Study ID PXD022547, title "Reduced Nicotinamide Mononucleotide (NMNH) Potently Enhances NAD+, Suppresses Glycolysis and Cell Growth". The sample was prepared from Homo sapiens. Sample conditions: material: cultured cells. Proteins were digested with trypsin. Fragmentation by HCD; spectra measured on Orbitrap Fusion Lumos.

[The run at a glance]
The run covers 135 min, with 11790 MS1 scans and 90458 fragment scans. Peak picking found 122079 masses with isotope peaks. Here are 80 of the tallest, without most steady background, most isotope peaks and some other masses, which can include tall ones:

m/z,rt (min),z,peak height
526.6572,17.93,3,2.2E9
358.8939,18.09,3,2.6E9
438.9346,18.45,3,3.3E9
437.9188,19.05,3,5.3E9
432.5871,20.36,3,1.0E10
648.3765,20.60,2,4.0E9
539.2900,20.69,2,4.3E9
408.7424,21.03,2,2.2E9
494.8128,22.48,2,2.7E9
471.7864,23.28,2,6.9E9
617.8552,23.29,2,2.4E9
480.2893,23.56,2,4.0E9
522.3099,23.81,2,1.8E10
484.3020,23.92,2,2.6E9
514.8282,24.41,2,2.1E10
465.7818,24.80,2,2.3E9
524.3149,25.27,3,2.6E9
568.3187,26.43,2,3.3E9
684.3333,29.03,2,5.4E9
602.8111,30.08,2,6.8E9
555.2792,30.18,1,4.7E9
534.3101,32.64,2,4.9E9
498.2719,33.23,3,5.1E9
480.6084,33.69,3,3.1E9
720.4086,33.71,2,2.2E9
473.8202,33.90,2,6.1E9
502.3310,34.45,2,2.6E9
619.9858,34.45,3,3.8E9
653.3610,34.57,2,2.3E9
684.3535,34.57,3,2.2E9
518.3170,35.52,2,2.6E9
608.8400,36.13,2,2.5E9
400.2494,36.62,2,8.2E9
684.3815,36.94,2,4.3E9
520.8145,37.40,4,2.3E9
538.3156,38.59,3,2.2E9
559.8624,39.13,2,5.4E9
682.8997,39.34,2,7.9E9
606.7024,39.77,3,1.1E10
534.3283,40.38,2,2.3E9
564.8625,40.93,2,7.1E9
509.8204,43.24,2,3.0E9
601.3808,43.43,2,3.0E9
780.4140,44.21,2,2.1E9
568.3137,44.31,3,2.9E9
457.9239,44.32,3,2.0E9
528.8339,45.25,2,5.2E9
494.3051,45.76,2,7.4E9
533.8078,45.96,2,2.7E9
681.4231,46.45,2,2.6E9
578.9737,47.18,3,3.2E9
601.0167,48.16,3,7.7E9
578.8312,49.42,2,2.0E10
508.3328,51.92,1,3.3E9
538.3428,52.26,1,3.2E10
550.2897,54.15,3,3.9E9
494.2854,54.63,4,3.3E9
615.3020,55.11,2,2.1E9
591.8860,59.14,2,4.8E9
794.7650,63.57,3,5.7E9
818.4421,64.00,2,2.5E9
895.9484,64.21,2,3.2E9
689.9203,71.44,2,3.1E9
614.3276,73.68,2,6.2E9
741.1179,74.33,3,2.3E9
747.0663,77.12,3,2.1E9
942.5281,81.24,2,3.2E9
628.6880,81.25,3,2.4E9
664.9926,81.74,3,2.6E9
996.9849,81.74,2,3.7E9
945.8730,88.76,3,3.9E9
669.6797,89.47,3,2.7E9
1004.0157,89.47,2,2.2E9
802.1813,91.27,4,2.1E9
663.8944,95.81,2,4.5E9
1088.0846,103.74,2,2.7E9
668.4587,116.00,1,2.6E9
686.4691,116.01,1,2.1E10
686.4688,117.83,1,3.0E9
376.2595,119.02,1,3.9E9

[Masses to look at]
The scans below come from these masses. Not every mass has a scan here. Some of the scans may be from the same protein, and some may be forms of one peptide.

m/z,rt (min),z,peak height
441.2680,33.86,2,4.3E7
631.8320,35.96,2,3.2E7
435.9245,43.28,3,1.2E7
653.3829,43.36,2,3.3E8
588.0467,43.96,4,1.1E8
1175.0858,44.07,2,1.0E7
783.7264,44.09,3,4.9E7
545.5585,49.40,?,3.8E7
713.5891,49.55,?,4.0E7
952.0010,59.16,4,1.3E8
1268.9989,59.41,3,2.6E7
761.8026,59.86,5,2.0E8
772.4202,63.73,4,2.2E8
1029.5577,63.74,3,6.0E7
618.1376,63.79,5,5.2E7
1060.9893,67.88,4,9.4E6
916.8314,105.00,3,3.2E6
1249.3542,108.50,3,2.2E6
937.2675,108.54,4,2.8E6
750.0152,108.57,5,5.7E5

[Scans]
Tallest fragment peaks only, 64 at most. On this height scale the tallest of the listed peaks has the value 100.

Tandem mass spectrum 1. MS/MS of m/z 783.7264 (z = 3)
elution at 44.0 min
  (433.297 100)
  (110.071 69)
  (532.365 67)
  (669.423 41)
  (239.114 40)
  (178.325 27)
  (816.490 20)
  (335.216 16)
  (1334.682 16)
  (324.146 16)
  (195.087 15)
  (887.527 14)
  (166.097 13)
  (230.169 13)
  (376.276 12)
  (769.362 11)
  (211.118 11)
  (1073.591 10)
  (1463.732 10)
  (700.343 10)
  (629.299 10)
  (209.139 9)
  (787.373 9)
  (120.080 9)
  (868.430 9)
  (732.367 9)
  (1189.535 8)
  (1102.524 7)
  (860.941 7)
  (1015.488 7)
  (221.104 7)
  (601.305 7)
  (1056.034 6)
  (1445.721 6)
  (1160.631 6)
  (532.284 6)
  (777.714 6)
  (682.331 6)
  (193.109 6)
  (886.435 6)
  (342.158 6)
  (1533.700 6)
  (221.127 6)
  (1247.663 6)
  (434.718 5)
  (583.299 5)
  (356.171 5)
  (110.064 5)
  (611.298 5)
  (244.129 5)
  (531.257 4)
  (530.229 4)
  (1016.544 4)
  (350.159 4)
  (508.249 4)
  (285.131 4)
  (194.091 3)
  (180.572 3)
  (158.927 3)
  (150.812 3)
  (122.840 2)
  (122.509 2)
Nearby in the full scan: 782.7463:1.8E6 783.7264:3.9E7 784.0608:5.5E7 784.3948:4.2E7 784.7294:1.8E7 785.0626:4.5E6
Peak labels: y(1)+ +K(tmt) (376.276), y(2)+ +G (433.297), y(3)+ +V (532.365), y(4)+ +H (669.423), y(4)++ (335.216), y(5)+ +F (816.490), y(6)+ +A (887.527), y(8)+ +GE (1073.591), y(9)+ +S (1160.631), y(10)+ +S (1247.663), y(11)+ +S (1334.682), y(12)+ +E (1463.732), y(12)++ (732.367), y(15)++ +ASV (860.941), y(19)++ (1056.034), b(2)+ +HT (239.114), b(5)+ +FSG (530.229), b(6)+ +V (629.299), b(7)+ +A (700.343), b(8)+ +S (787.373), b(9)+ +V (886.435), b(10)+ +E (1015.488), b(10)++ (508.249), b(11)+ +S (1102.524), b(12)+ +S (1189.535), b(16)+ (1533.700), y(12)-H2O+ (1445.721), b(2)-H2O+ (221.104), b(6)-H2O+ (611.298), b(7)-H2O+ (682.331), b(8)-H2O+ (769.362), b(9)-H2O+ (868.430), b(9)-H2O++ (434.718), a(2)+ (211.118), a(6)+ (601.305), prec-H2O+++ (777.714), int(SGV) (244.129), int(AFH) (356.171), Imm-H (110.071), Imm-F (120.080), intact tag (230.169)
Potential peptides:
1. HTFSGVASVESSSGEAFHVGK(tmt)	99%

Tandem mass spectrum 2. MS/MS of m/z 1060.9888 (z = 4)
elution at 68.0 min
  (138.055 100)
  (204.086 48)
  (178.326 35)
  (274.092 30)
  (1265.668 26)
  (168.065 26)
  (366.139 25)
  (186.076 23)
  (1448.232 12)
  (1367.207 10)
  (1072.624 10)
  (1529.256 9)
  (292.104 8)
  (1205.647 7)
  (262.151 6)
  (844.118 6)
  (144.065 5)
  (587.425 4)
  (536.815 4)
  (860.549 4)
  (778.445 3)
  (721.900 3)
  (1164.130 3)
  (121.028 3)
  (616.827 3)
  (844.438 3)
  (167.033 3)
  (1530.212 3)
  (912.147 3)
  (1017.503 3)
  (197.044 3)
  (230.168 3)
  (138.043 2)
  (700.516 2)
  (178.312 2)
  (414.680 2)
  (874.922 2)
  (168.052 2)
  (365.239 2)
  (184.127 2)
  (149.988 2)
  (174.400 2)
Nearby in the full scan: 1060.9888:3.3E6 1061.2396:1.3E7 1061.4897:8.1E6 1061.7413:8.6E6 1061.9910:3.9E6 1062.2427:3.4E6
Peak labels: y(2)+ +SR (262.151), b(1)+ +(tmt)-K(tmt) (587.425), b(2)+ +L (700.516), b(3)+ +C(cam) (860.549), b(5)+ +PD (1072.624), b(5)++ (536.815), b(6)++ +C(cam) (616.827), b(8)++ +PL (721.900), b(9)++ +L (778.445), HexNAc fragment (138.055), HexNAc fragment (144.065), HexNAc-2H2O (168.065), HexNAc-H2O (186.076), HexNAc (204.086), NeuAc-H2O (274.092), NeuAc (292.104), HexHexNAc (366.139), Y1+++ (844.118), Y0++ (1164.130), Y1++ (1265.668), Y2++ (1367.207), Y3++ (1448.232), Y4++ (1529.256), intact tag (230.168)
Potential peptides:
1. (tmt)-K(tmt)LC(cam)PDC(cam)PLLAPLN(HexNAc4Hex5NeuAc1)DSR	90%

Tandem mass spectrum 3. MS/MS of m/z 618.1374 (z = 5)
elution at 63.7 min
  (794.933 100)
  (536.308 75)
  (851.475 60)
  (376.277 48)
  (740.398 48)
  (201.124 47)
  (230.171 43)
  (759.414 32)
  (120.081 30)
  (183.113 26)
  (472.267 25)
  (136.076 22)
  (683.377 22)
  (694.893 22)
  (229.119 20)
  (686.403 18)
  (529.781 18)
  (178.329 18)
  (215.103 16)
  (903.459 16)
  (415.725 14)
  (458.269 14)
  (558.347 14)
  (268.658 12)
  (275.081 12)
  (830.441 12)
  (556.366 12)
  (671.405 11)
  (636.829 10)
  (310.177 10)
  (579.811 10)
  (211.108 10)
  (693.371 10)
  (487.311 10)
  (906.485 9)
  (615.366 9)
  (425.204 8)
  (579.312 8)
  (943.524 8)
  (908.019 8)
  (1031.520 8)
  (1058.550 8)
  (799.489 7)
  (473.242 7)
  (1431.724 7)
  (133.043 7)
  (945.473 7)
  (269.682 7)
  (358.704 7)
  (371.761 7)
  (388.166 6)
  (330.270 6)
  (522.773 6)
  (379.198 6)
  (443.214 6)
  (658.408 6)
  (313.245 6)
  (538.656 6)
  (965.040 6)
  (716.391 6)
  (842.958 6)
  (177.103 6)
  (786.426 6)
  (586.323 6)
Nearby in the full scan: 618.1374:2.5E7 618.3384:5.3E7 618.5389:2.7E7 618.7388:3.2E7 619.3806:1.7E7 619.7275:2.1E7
Peak labels: y(1)+ +K(tmt) (376.277), y(2)+ +C(cam) (536.308), y(2)++ (268.658), y(3)+ +F (683.377), y(4)+ +G (740.398), y(5)+ +Y (903.459), y(6)+ +Q (1031.520), y(7)++ +K(tmt) (694.893), y(8)++ +E (759.414), y(9)++ +A (794.933), y(10)++ +L (851.475), y(11)++ +L (908.019), y(12)++ +N (965.040), b(2)+ +EV (229.119), b(4)+ +VD (443.214), b(8)++ (579.811), b(9)++ +N (636.829), b(10)++ +L (693.371), y(9)-NH3++ (786.426), y(10)-NH3++ (842.958), b(2)-H2O+ (211.108), b(3)-H2O+ (310.177), b(4)-H2O+ (425.204), a(2)+ (201.124), int(VD) (215.103), int(C(cam)N) (275.081), int(C(cam)NL) (388.166), int(EK(tmt)) (487.311), int(PTK(tmt)) (556.366), int(AEK(tmt)) (558.347), int(EK(tmt)Q) (615.366), int(AEK(tmt)Q) (686.403), int(PTK(tmt)C(cam)N) (830.441), int(PTK(tmt)C(cam)NL) (943.524), Imm-F (120.081), Imm-C(cam) (133.043), Imm-Y (136.076), intact tag (230.171)
Potential peptides:
1. EVVDPTK(tmt)C(cam)NLLAEK(tmt)QYGFC(cam)K(tmt)	99%

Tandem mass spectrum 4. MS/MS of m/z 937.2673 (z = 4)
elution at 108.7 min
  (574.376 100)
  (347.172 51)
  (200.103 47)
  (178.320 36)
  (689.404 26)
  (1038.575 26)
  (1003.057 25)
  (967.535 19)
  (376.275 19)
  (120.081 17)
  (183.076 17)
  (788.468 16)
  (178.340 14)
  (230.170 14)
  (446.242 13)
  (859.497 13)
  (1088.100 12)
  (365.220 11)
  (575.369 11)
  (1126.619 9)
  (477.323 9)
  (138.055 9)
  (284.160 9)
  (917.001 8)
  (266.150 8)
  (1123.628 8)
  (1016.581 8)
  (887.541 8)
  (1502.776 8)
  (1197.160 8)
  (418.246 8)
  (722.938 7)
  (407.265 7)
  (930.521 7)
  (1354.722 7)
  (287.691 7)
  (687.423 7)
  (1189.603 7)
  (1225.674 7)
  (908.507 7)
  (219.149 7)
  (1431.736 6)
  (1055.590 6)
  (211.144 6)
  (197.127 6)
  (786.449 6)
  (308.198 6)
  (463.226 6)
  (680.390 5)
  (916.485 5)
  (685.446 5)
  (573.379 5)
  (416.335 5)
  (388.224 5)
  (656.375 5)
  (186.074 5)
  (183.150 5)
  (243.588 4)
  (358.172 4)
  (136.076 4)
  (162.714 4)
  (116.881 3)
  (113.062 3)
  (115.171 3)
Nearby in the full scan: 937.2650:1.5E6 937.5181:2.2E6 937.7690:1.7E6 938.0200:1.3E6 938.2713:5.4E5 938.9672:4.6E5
Peak labels: y(1)+ +K(tmt) (376.275), y(2)+ +T (477.323), y(3)+ +P (574.376), y(3)++ (287.691), y(4)+ +D (689.404), y(5)+ +V (788.468), y(6)+ +V (887.541), y(7)+ +E (1016.581), y(8)++ +K(tmt) (687.423), y(9)++ +A (722.938), y(11)++ +C(cam)I (859.497), y(12)++ +D (917.001), y(13)++ +T (967.535), y(14)++ +A (1003.057), y(15)++ +A (1038.575), y(16)++ +V (1088.100), y(17)++ +A (1123.628), y(18)++ +F (1197.160), y(21)++ +SVE (1354.722), y(30)+++ (1225.674), b(2)+ +AQ (200.103), b(3)+ +F (347.172), b(4)+ +V (446.242), b(6)+ +PL (656.375), y(12)-NH3++ (908.507), b(2)-NH3+ (183.076), a(4)+ (418.246), int(PL-CO) (183.150), int(VP) (197.127), int(PL) (211.144), int(PVS-H2O) (266.150), int(PVS) (284.160), int(PLP) (308.198), int(VPLP) (407.265), int(K(tmt)EVV) (685.446), Imm-F (120.081), intact tag (230.170)
Potential peptides:
1. AQFVPLPVSVSVEFAVAATDC(cam)IAK(tmt)EVVDPTK(tmt)	99%

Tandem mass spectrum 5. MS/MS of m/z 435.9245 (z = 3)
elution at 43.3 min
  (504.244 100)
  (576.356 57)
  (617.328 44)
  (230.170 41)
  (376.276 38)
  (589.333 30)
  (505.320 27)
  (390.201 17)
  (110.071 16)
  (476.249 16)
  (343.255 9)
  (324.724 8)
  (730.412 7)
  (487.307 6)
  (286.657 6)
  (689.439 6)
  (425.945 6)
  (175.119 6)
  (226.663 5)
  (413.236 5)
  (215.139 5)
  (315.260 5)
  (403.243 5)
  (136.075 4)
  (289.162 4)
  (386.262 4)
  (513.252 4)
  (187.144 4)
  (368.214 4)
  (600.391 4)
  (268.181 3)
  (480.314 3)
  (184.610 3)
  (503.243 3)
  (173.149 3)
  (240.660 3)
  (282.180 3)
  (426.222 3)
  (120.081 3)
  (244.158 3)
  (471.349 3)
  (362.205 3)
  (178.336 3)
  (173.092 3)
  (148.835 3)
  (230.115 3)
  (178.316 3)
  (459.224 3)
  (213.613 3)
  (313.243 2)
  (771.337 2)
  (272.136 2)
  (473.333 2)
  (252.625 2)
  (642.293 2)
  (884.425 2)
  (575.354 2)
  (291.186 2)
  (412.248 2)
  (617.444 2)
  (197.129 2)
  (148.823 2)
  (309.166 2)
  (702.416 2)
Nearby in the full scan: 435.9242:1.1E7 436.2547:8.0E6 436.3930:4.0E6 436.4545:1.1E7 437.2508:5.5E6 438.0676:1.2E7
Peak labels: y(1)+ +K(tmt) (376.276), y(2)+ +E (505.320), y(3)+ +A (576.356), y(4)+ +L (689.439), y(5)+++ +L (268.181), b(1)+ +(tmt)-C(cam) (390.201), b(2)+ +N (504.244), b(3)+ +L (617.328), b(4)+ +L (730.412), y(2)-H2O+ (487.307), y(2)-H2O++ (244.158), a(1)+ (362.205), a(2)+ (476.249), a(3)+ (589.333), a(4)+ (702.416), intact tag (230.170)
Potential peptides:
1. (tmt)-C(cam)NLLAEK(tmt)	99%

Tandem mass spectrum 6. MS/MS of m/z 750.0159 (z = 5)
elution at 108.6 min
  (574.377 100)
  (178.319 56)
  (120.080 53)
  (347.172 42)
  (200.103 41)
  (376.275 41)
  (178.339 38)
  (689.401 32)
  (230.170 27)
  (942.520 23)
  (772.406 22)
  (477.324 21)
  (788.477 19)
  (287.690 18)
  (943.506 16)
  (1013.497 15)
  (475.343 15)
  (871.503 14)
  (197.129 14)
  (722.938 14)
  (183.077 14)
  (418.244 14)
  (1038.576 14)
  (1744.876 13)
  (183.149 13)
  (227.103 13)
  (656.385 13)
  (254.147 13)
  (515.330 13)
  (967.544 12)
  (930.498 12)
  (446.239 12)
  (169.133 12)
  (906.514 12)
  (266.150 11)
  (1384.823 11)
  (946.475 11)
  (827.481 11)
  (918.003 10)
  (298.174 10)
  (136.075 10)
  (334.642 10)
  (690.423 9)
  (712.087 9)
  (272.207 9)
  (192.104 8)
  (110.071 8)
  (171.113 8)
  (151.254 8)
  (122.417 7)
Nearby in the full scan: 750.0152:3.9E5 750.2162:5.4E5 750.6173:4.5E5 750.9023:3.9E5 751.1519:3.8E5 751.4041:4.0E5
The same neutral mass as scan 4, in a different charge state and at about the same time. Recurring here: scan 4's y(2)+, y(3)+, y(3)++, y(4)+, y(5)+, y(9)++, y(13)++ and y(15)++.
Peak labels: y(1)+ +K(tmt) (376.275), y(2)+ +T (477.324), y(3)+ +P (574.377), y(3)++ (287.690), y(4)+ +D (689.401), y(5)+ +V (788.477), y(9)++ (722.938), y(13)++ (967.544), y(15)++ +AA (1038.576), b(2)+ +AQ (200.103), b(3)+ +F (347.172), b(4)+ +V (446.239), b(6)+ +PL (656.385), b(2)-NH3+ (183.077), a(4)+ (418.244), int(VP-CO) (169.133), int(AV) (171.113), int(VP) (197.129), Imm-F (120.080), intact tag (230.170)
Potential peptides:
1. AQFVPLPVSVSVEFAVAATDC(cam)IAK(tmt)EVVDPTK(tmt)	90%

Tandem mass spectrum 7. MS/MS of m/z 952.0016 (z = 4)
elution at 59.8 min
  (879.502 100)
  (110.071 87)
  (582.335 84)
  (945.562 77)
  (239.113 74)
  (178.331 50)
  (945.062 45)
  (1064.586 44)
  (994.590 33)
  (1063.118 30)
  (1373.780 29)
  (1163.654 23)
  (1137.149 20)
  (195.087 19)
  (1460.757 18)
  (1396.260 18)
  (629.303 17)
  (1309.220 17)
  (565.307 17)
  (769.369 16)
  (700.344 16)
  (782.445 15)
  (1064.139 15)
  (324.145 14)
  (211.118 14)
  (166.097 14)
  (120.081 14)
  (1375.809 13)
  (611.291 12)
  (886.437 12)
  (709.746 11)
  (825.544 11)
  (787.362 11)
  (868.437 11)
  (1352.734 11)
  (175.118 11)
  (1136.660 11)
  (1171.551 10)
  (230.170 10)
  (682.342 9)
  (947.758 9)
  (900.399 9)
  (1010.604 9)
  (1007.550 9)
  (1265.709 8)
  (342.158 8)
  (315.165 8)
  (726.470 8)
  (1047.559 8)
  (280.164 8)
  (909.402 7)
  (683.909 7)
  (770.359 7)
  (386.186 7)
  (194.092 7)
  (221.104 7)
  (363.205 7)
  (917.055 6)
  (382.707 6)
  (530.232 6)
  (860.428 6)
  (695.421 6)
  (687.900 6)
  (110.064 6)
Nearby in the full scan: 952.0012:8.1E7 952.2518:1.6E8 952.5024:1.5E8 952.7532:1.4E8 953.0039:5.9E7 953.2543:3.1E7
Against scan 1, this peptide measures about 1455.82 Da heavier. Shared peaks include scan 1's b(2)+, b(5)+, b(6)+, b(7)+, b(8)+ and b(9)+. Moved by the same mass, divided by the ion's charge: that scan's y(4)++ to 1063.118 (y(19)++ here).
Peak labels: y(1)+ +R (175.118), y(6)+ (582.335), y(7)+ +I (695.421), y(8)+ +S (782.445), y(9)+ +P (879.502), y(10)+ +Q (1007.550), y(11)+ +G (1064.586), y(12)+ +V (1163.654), y(14)+ +PI (1373.780), y(17)++ +GK(tmt)T (945.062), y(18)++ +V (994.590), y(19)++ +H (1063.118), y(20)++ +F (1136.660), b(2)+ +HT (239.113), b(3)+ +F (386.186), b(5)+ +SG (530.232), b(6)+ +V (629.303), b(7)+ +A (700.344), b(8)+ +S (787.362), b(9)+ +V (886.437), b(18)++ (909.402), y(6)-NH3+ (565.307), y(11)-NH3+ (1047.559), b(2)-H2O+ (221.104), b(6)-H2O+ (611.291), b(7)-H2O+ (682.342), b(8)-H2O+ (769.369), b(9)-H2O+ (868.437), b(12)-H2O+ (1171.551), b(18)-H2O++ (900.399), a(2)+ (211.118), prec-NH3++++ (947.758), int(SGVA) (315.165), Imm-H (110.071), Imm-F (120.081), intact tag (230.170), y(17)++ isotope (945.562)
Potential peptides:
1. HTFSGVASVESSSGEAFHVGK(tmt)TPIVGQPSIPGGPVR	99%

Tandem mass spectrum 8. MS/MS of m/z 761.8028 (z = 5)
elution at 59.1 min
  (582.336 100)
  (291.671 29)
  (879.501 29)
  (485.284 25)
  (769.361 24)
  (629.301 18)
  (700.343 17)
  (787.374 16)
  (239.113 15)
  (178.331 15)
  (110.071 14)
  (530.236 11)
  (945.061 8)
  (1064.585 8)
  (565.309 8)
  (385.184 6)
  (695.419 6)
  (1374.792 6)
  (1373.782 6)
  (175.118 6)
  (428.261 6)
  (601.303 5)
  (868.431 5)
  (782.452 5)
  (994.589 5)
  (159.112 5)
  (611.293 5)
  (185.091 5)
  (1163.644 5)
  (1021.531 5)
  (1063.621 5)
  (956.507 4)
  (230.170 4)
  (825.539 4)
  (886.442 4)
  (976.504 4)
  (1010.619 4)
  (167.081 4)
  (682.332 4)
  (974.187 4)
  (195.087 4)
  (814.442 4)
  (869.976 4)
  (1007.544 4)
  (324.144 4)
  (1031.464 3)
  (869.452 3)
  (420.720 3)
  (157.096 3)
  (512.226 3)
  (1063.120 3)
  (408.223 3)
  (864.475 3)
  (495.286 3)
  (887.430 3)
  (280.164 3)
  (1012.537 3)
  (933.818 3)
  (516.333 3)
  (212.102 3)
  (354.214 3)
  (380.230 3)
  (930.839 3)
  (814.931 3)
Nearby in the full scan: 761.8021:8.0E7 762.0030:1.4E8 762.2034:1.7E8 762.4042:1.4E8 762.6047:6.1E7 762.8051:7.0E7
The same neutral mass as scan 7, in a different charge state. The peaks in common include that scan's y(8)+, y(9)+, y(11)+, y(12)+, y(14)+, y(17)++, y(18)++ and y(19)++.
Peak labels: y(1)+ +R (175.118), y(4)+ +GPV (428.261), y(5)+ +G (485.284), y(6)+ +P (582.336), y(6)++ (291.671), y(7)+ +I (695.419), y(8)+ +S (782.452), y(9)+ +P (879.501), y(11)+ +GQ (1064.585), y(12)+ +V (1163.644), y(14)+ +PI (1373.782), y(17)++ +GK(tmt)T (945.061), y(18)++ +V (994.589), y(19)++ +H (1063.120), y(26)+++ (930.839), b(2)+ +HT (239.113), b(5)+ +FSG (530.236), b(6)+ +V (629.301), b(7)+ +A (700.343), b(8)+ +S (787.374), b(9)+ +V (886.442), y(3)-NH3+ (354.214), y(6)-NH3+ (565.309), y(10)-H2O++ (495.286), b(5)-H2O+ (512.226), b(6)-H2O+ (611.293), b(7)-H2O+ (682.332), b(8)-H2O+ (769.361), b(8)-H2O++ (385.184), b(9)-H2O+ (868.431), int(GV) (157.096), int(PS-H2O) (167.081), int(PS) (185.091), int(PGG) (212.102), int(PGGPV) (408.223), int(GK(tmt)T) (516.333), Imm-H (110.071), intact tag (230.170), y(19)++ isotope (1063.621), y(14)+ isotope (1374.792)
Potential peptides:
1. HTFSGVASVESSSGEAFHVGK(tmt)TPIVGQPSIPGGPVR	99%

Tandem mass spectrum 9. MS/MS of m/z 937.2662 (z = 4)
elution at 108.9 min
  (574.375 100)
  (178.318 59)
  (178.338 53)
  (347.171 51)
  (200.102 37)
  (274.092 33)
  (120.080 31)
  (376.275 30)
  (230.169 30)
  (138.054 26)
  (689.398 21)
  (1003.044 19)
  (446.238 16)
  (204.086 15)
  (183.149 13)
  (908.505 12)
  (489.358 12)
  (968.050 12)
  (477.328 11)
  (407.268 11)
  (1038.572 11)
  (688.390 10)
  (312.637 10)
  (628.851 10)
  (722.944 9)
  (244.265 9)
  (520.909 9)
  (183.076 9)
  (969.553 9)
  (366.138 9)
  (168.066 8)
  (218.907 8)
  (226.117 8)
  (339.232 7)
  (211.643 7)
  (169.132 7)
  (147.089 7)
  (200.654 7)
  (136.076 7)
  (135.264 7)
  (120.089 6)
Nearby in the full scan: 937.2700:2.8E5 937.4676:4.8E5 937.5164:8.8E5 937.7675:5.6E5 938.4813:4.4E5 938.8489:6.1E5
Same precursor as scan 4 and at about the same time. Shared peaks include that scan's b(4)+, y(1)+, y(2)+, y(3)+, y(4)+, y(9)++, y(14)++ and y(15)++.
Peak labels: y(1)+ +K(tmt) (376.275), y(2)+ +T (477.328), y(3)+ +P (574.375), y(4)+ +D (689.398), y(9)++ (722.944), y(14)++ (1003.044), y(15)++ +A (1038.572), b(2)+ +AQ (200.102), b(3)+ +F (347.171), b(4)+ +V (446.238), y(12)-NH3++ (908.505), b(2)-NH3+ (183.076), int(VPLP) (407.268), Imm-F (120.080), intact tag (230.169)
Potential peptides:
1. AQFVPLPVSVSVEFAVAATDC(cam)IAK(tmt)EVVDPTK(tmt)	90%

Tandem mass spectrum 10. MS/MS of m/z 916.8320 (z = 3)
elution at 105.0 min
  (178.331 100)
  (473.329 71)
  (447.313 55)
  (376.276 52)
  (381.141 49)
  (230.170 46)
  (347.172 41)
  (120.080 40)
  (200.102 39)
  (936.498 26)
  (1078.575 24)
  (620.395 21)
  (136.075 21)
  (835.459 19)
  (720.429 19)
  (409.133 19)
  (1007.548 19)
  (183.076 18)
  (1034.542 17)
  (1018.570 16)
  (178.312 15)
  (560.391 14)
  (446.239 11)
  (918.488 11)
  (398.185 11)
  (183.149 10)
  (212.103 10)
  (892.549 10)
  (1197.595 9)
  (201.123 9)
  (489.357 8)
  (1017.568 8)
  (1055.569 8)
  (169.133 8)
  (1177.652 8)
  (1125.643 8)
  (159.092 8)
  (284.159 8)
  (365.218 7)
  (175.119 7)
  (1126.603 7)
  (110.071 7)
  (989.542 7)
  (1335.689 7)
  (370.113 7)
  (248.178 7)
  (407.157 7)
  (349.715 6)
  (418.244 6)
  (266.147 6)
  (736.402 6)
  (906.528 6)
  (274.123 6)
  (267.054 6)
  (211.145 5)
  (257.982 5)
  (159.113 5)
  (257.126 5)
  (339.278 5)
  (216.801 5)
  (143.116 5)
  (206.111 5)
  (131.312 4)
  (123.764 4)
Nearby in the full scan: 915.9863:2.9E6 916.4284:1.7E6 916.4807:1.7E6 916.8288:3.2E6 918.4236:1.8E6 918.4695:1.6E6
Compared with scan 9, the neutral mass is about 997.56 Da lighter. Shared peaks include scan 9's b(2)+, b(3)+, b(4)+ and y(1)+.
Peak labels: y(1)+ +K(tmt) (376.276), y(2)+ +A (447.313), y(3)+ +I (560.391), y(4)+ +C(cam) (720.429), y(5)+ +D (835.459), y(6)+ +T (936.498), y(7)+ +A (1007.548), y(8)+ +A (1078.575), y(9)+ +V (1177.652), b(2)+ +AQ (200.102), b(3)+ +F (347.172), b(4)+ +V (446.239), b(11)+ (1125.643), y(6)-H2O+ (918.488), y(7)-H2O+ (989.542), b(2)-NH3+ (183.076), b(7)-NH3+ (736.402), a(4)+ (418.244), int(PL-CO) (183.149), int(PL) (211.145), int(C(cam)I) (274.123), int(PVS) (284.159), Imm-F (120.080), intact tag (230.170)
Potential peptides:
1. AQFVPLPVSVSVEFAVAATDC(cam)IAK(tmt)	99%

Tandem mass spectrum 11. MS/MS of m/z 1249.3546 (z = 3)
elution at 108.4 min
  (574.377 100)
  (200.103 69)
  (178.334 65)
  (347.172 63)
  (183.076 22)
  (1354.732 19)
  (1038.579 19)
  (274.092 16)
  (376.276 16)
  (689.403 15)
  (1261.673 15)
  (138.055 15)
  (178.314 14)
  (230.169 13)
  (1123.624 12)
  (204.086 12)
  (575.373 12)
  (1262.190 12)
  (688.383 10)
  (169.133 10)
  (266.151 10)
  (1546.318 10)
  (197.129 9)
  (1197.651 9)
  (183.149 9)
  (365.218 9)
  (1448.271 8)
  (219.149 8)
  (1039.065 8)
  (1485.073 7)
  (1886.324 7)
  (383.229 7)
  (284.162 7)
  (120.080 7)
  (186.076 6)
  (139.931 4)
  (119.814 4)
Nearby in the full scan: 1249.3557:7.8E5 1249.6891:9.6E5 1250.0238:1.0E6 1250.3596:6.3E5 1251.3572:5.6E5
Same neutral mass as scan 6, in a different charge state and at about the same time. Shared peaks include that scan's b(2)+, b(3)+, y(1)+, y(3)+ and y(4)+.
Peak labels: y(1)+ +K(tmt) (376.276), y(3)+ +PT (574.377), y(4)+ +D (689.403), y(17)++ (1123.624), y(19)++ +EF (1261.673), y(21)++ +SV (1354.732), b(2)+ +AQ (200.103), b(3)+ +F (347.172), b(2)-NH3+ (183.076), int(VP-CO) (169.133), int(VP) (197.129), int(PVS-H2O) (266.151), int(PVS) (284.162), int(PVSV) (383.229), Imm-F (120.080), intact tag (230.169)
Potential peptides:
1. AQFVPLPVSVSVEFAVAATDC(cam)IAK(tmt)EVVDPTK(tmt)	90%

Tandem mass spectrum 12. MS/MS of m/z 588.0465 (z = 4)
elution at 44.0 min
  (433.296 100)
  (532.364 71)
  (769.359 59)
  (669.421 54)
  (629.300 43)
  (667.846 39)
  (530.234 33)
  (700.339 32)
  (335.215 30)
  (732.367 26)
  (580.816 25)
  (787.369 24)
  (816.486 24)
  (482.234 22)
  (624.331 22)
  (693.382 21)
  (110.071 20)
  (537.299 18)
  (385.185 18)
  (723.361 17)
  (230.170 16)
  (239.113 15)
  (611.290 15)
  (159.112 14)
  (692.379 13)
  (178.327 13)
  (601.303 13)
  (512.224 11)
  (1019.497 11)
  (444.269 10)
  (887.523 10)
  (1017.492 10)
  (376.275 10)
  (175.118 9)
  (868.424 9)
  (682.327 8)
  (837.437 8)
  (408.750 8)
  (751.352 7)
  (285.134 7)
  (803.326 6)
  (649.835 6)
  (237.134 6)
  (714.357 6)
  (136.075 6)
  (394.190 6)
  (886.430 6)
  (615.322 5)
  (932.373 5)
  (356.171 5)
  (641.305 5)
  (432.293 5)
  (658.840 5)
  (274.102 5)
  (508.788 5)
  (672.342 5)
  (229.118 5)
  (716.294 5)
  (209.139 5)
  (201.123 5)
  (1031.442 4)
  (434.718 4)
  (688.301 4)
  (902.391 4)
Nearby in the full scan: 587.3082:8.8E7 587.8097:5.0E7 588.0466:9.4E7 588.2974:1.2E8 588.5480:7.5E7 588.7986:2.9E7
Same neutral mass as scan 1, at another charge and at about the same time. The peaks in common include scan 1's y(1)+, y(2)+, y(3)+, y(4)+, y(4)++, y(5)+, y(6)+ and y(12)++.
Peak labels: y(1)+ +K(tmt) (376.275), y(2)+ +G (433.296), y(3)+ +V (532.364), y(4)+ +H (669.421), y(4)++ (335.215), y(5)+ +F (816.486), y(5)++ (408.750), y(6)+ +A (887.523), y(6)++ (444.269), y(7)++ +E (508.788), y(8)++ +G (537.299), y(9)++ +S (580.816), y(10)++ +S (624.331), y(11)++ +S (667.846), y(12)++ +E (732.367), b(2)+ +HT (239.113), b(5)+ +FSG (530.234), b(6)+ +V (629.300), b(7)+ +A (700.339), b(8)+ +S (787.369), b(8)++ (394.190), y(10)-H2O++ (615.322), y(11)-H2O++ (658.840), y(12)-H2O++ (723.361), b(5)-H2O+ (512.224), b(6)-H2O+ (611.290), b(7)-H2O+ (682.327), b(8)-H2O+ (769.359), b(8)-H2O++ (385.185), b(9)-H2O+ (868.424), b(9)-H2O++ (434.718), a(6)+ (601.303), a(7)+ (672.342), int(VE-CO) (201.123), int(HV-CO) (209.139), int(VE) (229.118), int(HV) (237.134), int(SGE) (274.102), int(FH) (285.134), int(AFH) (356.171), Imm-H (110.071), intact tag (230.170)
Potential peptides:
1. HTFSGVASVESSSGEAFHVGK(tmt)	99%

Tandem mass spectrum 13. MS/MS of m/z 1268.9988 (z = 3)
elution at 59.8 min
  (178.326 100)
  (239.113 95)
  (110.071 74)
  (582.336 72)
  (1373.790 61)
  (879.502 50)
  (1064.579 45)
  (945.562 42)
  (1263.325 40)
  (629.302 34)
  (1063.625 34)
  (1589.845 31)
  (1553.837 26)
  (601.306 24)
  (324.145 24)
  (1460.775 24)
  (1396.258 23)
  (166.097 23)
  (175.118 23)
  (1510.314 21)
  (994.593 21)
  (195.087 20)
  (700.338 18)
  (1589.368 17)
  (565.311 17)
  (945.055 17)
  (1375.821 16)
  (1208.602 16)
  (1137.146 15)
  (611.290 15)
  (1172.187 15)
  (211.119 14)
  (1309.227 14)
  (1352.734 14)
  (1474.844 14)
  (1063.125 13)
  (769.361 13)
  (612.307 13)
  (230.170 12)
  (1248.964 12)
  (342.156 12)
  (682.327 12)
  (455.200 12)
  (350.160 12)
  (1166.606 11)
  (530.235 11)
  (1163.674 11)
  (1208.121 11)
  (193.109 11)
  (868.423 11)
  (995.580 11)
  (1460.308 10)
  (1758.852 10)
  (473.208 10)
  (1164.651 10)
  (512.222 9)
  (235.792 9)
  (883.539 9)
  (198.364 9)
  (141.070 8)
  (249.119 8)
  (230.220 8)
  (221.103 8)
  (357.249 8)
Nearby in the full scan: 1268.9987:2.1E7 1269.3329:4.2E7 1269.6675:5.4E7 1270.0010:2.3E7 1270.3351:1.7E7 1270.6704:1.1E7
Same neutral mass as scan 7, in a different charge state and at about the same time. Recurring here: that scan's y(1)+, y(6)+, y(9)+, y(11)+, y(14)+, y(17)++, y(18)++ and y(19)++.
Peak labels: y(1)+ +R (175.118), y(6)+ (582.336), y(9)+ +PSI (879.502), y(11)+ +GQ (1064.579), y(14)+ +PIV (1373.790), y(15)+ +T (1474.844), y(17)++ +GK(tmt) (945.055), y(18)++ +V (994.593), y(19)++ +H (1063.125), y(21)++ +AF (1172.187), b(2)+ +HT (239.113), b(4)+ +FS (473.208), b(5)+ +G (530.235), b(6)+ +V (629.302), b(7)+ +A (700.338), y(6)-NH3+ (565.311), b(2)-H2O+ (221.103), b(4)-H2O+ (455.200), b(5)-H2O+ (512.222), b(6)-H2O+ (611.290), b(7)-H2O+ (682.327), b(8)-H2O+ (769.361), b(9)-H2O+ (868.423), a(2)+ (211.119), a(6)+ (601.306), prec-NH3+++ (1263.325), Imm-H (110.071), intact tag (230.170)
Potential peptides:
1. HTFSGVASVESSSGEAFHVGK(tmt)TPIVGQPSIPGGPVR	90%

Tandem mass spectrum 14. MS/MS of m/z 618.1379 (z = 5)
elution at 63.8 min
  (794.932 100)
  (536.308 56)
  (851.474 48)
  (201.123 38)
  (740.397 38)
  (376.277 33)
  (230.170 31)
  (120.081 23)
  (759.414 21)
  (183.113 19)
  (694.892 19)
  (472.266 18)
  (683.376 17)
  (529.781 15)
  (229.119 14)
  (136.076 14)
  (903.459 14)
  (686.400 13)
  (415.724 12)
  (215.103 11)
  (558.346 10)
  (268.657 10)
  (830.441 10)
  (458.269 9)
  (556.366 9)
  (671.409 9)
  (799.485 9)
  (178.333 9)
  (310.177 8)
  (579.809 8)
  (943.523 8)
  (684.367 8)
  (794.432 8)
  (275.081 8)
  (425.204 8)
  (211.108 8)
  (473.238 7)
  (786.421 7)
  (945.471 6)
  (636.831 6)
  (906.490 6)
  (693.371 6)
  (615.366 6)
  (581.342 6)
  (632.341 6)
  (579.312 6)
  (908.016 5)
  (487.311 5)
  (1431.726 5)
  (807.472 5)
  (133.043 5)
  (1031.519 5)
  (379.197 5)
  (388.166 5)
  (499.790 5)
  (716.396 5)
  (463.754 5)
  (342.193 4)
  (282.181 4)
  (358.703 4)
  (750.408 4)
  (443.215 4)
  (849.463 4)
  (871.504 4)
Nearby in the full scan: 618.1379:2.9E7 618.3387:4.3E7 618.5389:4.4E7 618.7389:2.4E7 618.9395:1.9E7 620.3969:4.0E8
The same precursor as scan 3 and at about the same time. Recurring here: scan 3's y(4)+, y(5)+, y(6)+, y(7)++, y(8)++, y(9)++, y(10)++ and y(11)++.
Peak labels: y(1)+ +K(tmt) (376.277), y(2)+ +C(cam) (536.308), y(2)++ (268.657), y(3)+ +F (683.376), y(3)++ (342.193), y(4)+ +G (740.397), y(5)+ +Y (903.459), y(6)+ +Q (1031.519), y(7)++ +K(tmt) (694.892), y(8)++ +E (759.414), y(9)++ +A (794.932), y(10)++ +L (851.474), y(11)++ +L (908.016), b(2)+ +EV (229.119), b(4)+ +VD (443.215), b(7)++ +PTK(tmt) (499.790), b(8)++ +C(cam) (579.809), b(9)++ +N (636.831), b(10)++ +L (693.371), y(8)-H2O++ (750.408), y(9)-NH3++ (786.421), b(2)-H2O+ (211.108), b(3)-H2O+ (310.177), b(4)-H2O+ (425.204), b(10)-H2O++ (684.367), a(2)+ (201.123), int(VD) (215.103), int(C(cam)N) (275.081), int(C(cam)NL) (388.166), int(EK(tmt)) (487.311), int(PTK(tmt)) (556.366), int(AEK(tmt)) (558.346), int(EK(tmt)Q) (615.366), int(K(tmt)C(cam)N) (632.341), int(AEK(tmt)Q) (686.400), int(PTK(tmt)C(cam)) (716.396), int(PTK(tmt)C(cam)N) (830.441), int(PTK(tmt)C(cam)NL) (943.523), Imm-F (120.081), Imm-C(cam) (133.043), Imm-Y (136.076), intact tag (230.170)
Potential peptides:
1. EVVDPTK(tmt)C(cam)NLLAEK(tmt)QYGFC(cam)K(tmt)	99%

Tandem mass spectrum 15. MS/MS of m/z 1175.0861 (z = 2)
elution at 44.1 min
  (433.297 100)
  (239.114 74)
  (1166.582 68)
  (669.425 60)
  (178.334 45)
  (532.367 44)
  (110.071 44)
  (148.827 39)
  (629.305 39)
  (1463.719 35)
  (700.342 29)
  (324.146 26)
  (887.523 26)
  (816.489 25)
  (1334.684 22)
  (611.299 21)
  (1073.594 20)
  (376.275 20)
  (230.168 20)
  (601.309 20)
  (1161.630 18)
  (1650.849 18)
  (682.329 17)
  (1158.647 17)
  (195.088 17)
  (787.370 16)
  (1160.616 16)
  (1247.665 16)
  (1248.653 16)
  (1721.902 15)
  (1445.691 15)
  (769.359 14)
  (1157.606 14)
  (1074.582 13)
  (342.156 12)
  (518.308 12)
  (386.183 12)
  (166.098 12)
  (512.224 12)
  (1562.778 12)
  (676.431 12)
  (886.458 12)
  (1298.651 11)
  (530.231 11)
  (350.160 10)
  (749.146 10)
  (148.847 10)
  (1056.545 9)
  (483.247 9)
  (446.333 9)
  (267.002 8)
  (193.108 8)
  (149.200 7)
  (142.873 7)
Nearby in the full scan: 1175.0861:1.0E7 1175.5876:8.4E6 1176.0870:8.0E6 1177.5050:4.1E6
The same neutral mass as scan 1, in a different charge state and at about the same time. Recurring here: scan 1's y(4)+, y(5)+, y(6)+, y(8)+, y(9)+, y(10)+, y(11)+ and y(12)+.
Peak labels: y(1)+ +K(tmt) (376.275), y(2)+ +G (433.297), y(3)+ +V (532.367), y(4)+ +H (669.425), y(5)+ +F (816.489), y(6)+ +A (887.523), y(8)+ +GE (1073.594), y(9)+ +S (1160.616), y(10)+ +S (1247.665), y(11)+ +S (1334.684), y(12)+ +E (1463.719), y(13)+ +V (1562.778), b(2)+ +HT (239.114), b(3)+ +F (386.183), b(5)+ +SG (530.231), b(6)+ +V (629.305), b(7)+ +A (700.342), b(8)+ +S (787.370), b(9)+ +V (886.458), b(5)-H2O+ (512.224), b(6)-H2O+ (611.299), b(7)-H2O+ (682.329), b(8)-H2O+ (769.359), a(6)+ (601.309), prec-NH3++ (1166.582), Imm-H (110.071), intact tag (230.168)
Potential peptides:
1. HTFSGVASVESSSGEAFHVGK(tmt)	99%

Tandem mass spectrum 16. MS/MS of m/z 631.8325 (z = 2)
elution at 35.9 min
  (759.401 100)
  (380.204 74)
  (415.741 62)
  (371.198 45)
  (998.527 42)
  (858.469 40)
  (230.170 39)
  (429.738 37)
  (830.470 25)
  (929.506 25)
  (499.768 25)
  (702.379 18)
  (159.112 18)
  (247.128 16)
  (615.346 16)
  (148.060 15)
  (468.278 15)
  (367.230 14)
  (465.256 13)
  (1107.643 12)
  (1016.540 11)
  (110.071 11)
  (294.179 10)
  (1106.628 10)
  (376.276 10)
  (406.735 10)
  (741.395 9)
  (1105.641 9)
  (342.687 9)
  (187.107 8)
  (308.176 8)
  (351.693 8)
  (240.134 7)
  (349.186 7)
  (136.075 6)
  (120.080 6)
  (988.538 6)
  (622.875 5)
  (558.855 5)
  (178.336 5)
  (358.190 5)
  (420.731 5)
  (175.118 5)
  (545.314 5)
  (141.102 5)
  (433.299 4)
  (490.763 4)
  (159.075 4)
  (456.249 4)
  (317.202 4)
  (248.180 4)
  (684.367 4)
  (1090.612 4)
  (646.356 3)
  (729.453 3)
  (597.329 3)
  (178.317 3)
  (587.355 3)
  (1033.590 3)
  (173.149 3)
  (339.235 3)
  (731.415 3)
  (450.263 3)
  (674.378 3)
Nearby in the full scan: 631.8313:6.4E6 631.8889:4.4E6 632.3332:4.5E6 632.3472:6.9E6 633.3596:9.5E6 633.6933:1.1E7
Peak labels: y(1)+ +E (148.060), y(2)+ +V (247.128), b(1)+ +(tmt)-H (367.230), b(2)+ +T (468.278), b(3)+ +F (615.346), b(4)+ +S (702.379), b(5)+ +G (759.401), b(5)++ (380.204), b(6)+ +V (858.469), b(6)++ (429.738), b(7)+ +A (929.506), b(7)++ (465.256), b(8)+ +S (1016.540), b(2)-H2O+ (450.263), b(3)-H2O+ (597.329), b(4)-H2O+ (684.367), b(5)-H2O+ (741.395), b(5)-H2O++ (371.198), b(6)-H2O++ (420.731), b(7)-H2O++ (456.249), b(8)-H2O+ (998.527), b(8)-H2O++ (499.768), a(1)+ (339.235), a(3)+ (587.355), a(6)+ (830.470), a(8)+ (988.538), int(AS) (159.075), int(SV-CO) (159.112), int(SV) (187.107), Imm-H (110.071), Imm-F (120.080), intact tag (230.170)
Potential peptides:
1. (tmt)-HTFSGVASVE	99%

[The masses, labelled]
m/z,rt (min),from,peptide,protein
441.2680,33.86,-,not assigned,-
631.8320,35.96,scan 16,(tmt)-HTFSGVASVE,"AHSG of Bos taurus, a contaminant"
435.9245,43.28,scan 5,(tmt)-C(cam)NLLAEK(tmt),"AHSG of Bos taurus, a contaminant"
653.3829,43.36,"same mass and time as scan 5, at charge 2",(tmt)-C(cam)NLLAEK(tmt),"AHSG of Bos taurus, a contaminant"
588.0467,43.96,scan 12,HTFSGVASVESSSGEAFHVGK(tmt),"AHSG of Bos taurus, a contaminant"
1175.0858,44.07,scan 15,HTFSGVASVESSSGEAFHVGK(tmt),"AHSG of Bos taurus, a contaminant"
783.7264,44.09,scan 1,HTFSGVASVESSSGEAFHVGK(tmt),"AHSG of Bos taurus, a contaminant"
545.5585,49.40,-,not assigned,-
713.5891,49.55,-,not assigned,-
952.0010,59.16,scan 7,HTFSGVASVESSSGEAFHVGK(tmt)TPIVGQPSIPGGPVR,"AHSG of Bos taurus, a contaminant"
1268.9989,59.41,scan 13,HTFSGVASVESSSGEAFHVGK(tmt)TPIVGQPSIPGGPVR,"AHSG of Bos taurus, a contaminant"
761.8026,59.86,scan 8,HTFSGVASVESSSGEAFHVGK(tmt)TPIVGQPSIPGGPVR,"AHSG of Bos taurus, a contaminant"
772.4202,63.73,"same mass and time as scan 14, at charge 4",EVVDPTK(tmt)C(cam)NLLAEK(tmt)QYGFC(cam)K(tmt),"AHSG of Bos taurus, a contaminant"
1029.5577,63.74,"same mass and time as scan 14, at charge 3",EVVDPTK(tmt)C(cam)NLLAEK(tmt)QYGFC(cam)K(tmt),"AHSG of Bos taurus, a contaminant"
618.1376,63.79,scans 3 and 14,EVVDPTK(tmt)C(cam)NLLAEK(tmt)QYGFC(cam)K(tmt),"AHSG of Bos taurus, a contaminant"
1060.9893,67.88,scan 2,(tmt)-K(tmt)LC(cam)PDC(cam)PLLAPLN(HexNAc4Hex5NeuAc1)DSR,"AHSG of Bos taurus, a contaminant"
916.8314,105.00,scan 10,AQFVPLPVSVSVEFAVAATDC(cam)IAK(tmt),"AHSG of Bos taurus, a contaminant"
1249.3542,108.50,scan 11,AQFVPLPVSVSVEFAVAATDC(cam)IAK(tmt)EVVDPTK(tmt),"AHSG of Bos taurus, a contaminant"
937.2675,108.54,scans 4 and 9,AQFVPLPVSVSVEFAVAATDC(cam)IAK(tmt)EVVDPTK(tmt),"AHSG of Bos taurus, a contaminant"
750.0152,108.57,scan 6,AQFVPLPVSVSVEFAVAATDC(cam)IAK(tmt)EVVDPTK(tmt),"AHSG of Bos taurus, a contaminant"

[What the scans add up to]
- Scans 1, 2, 3, 4, 5, 6, 7, 8, 9, 10, 11, 12, 13, 14, 15 and 16: 8 peptides of Alpha-2-HS-glycoprotein (AHSG, P12763, Bos taurus), a common contaminant. These scans cover residues 144-159, 188-231 and 313-348 of its 359 residues.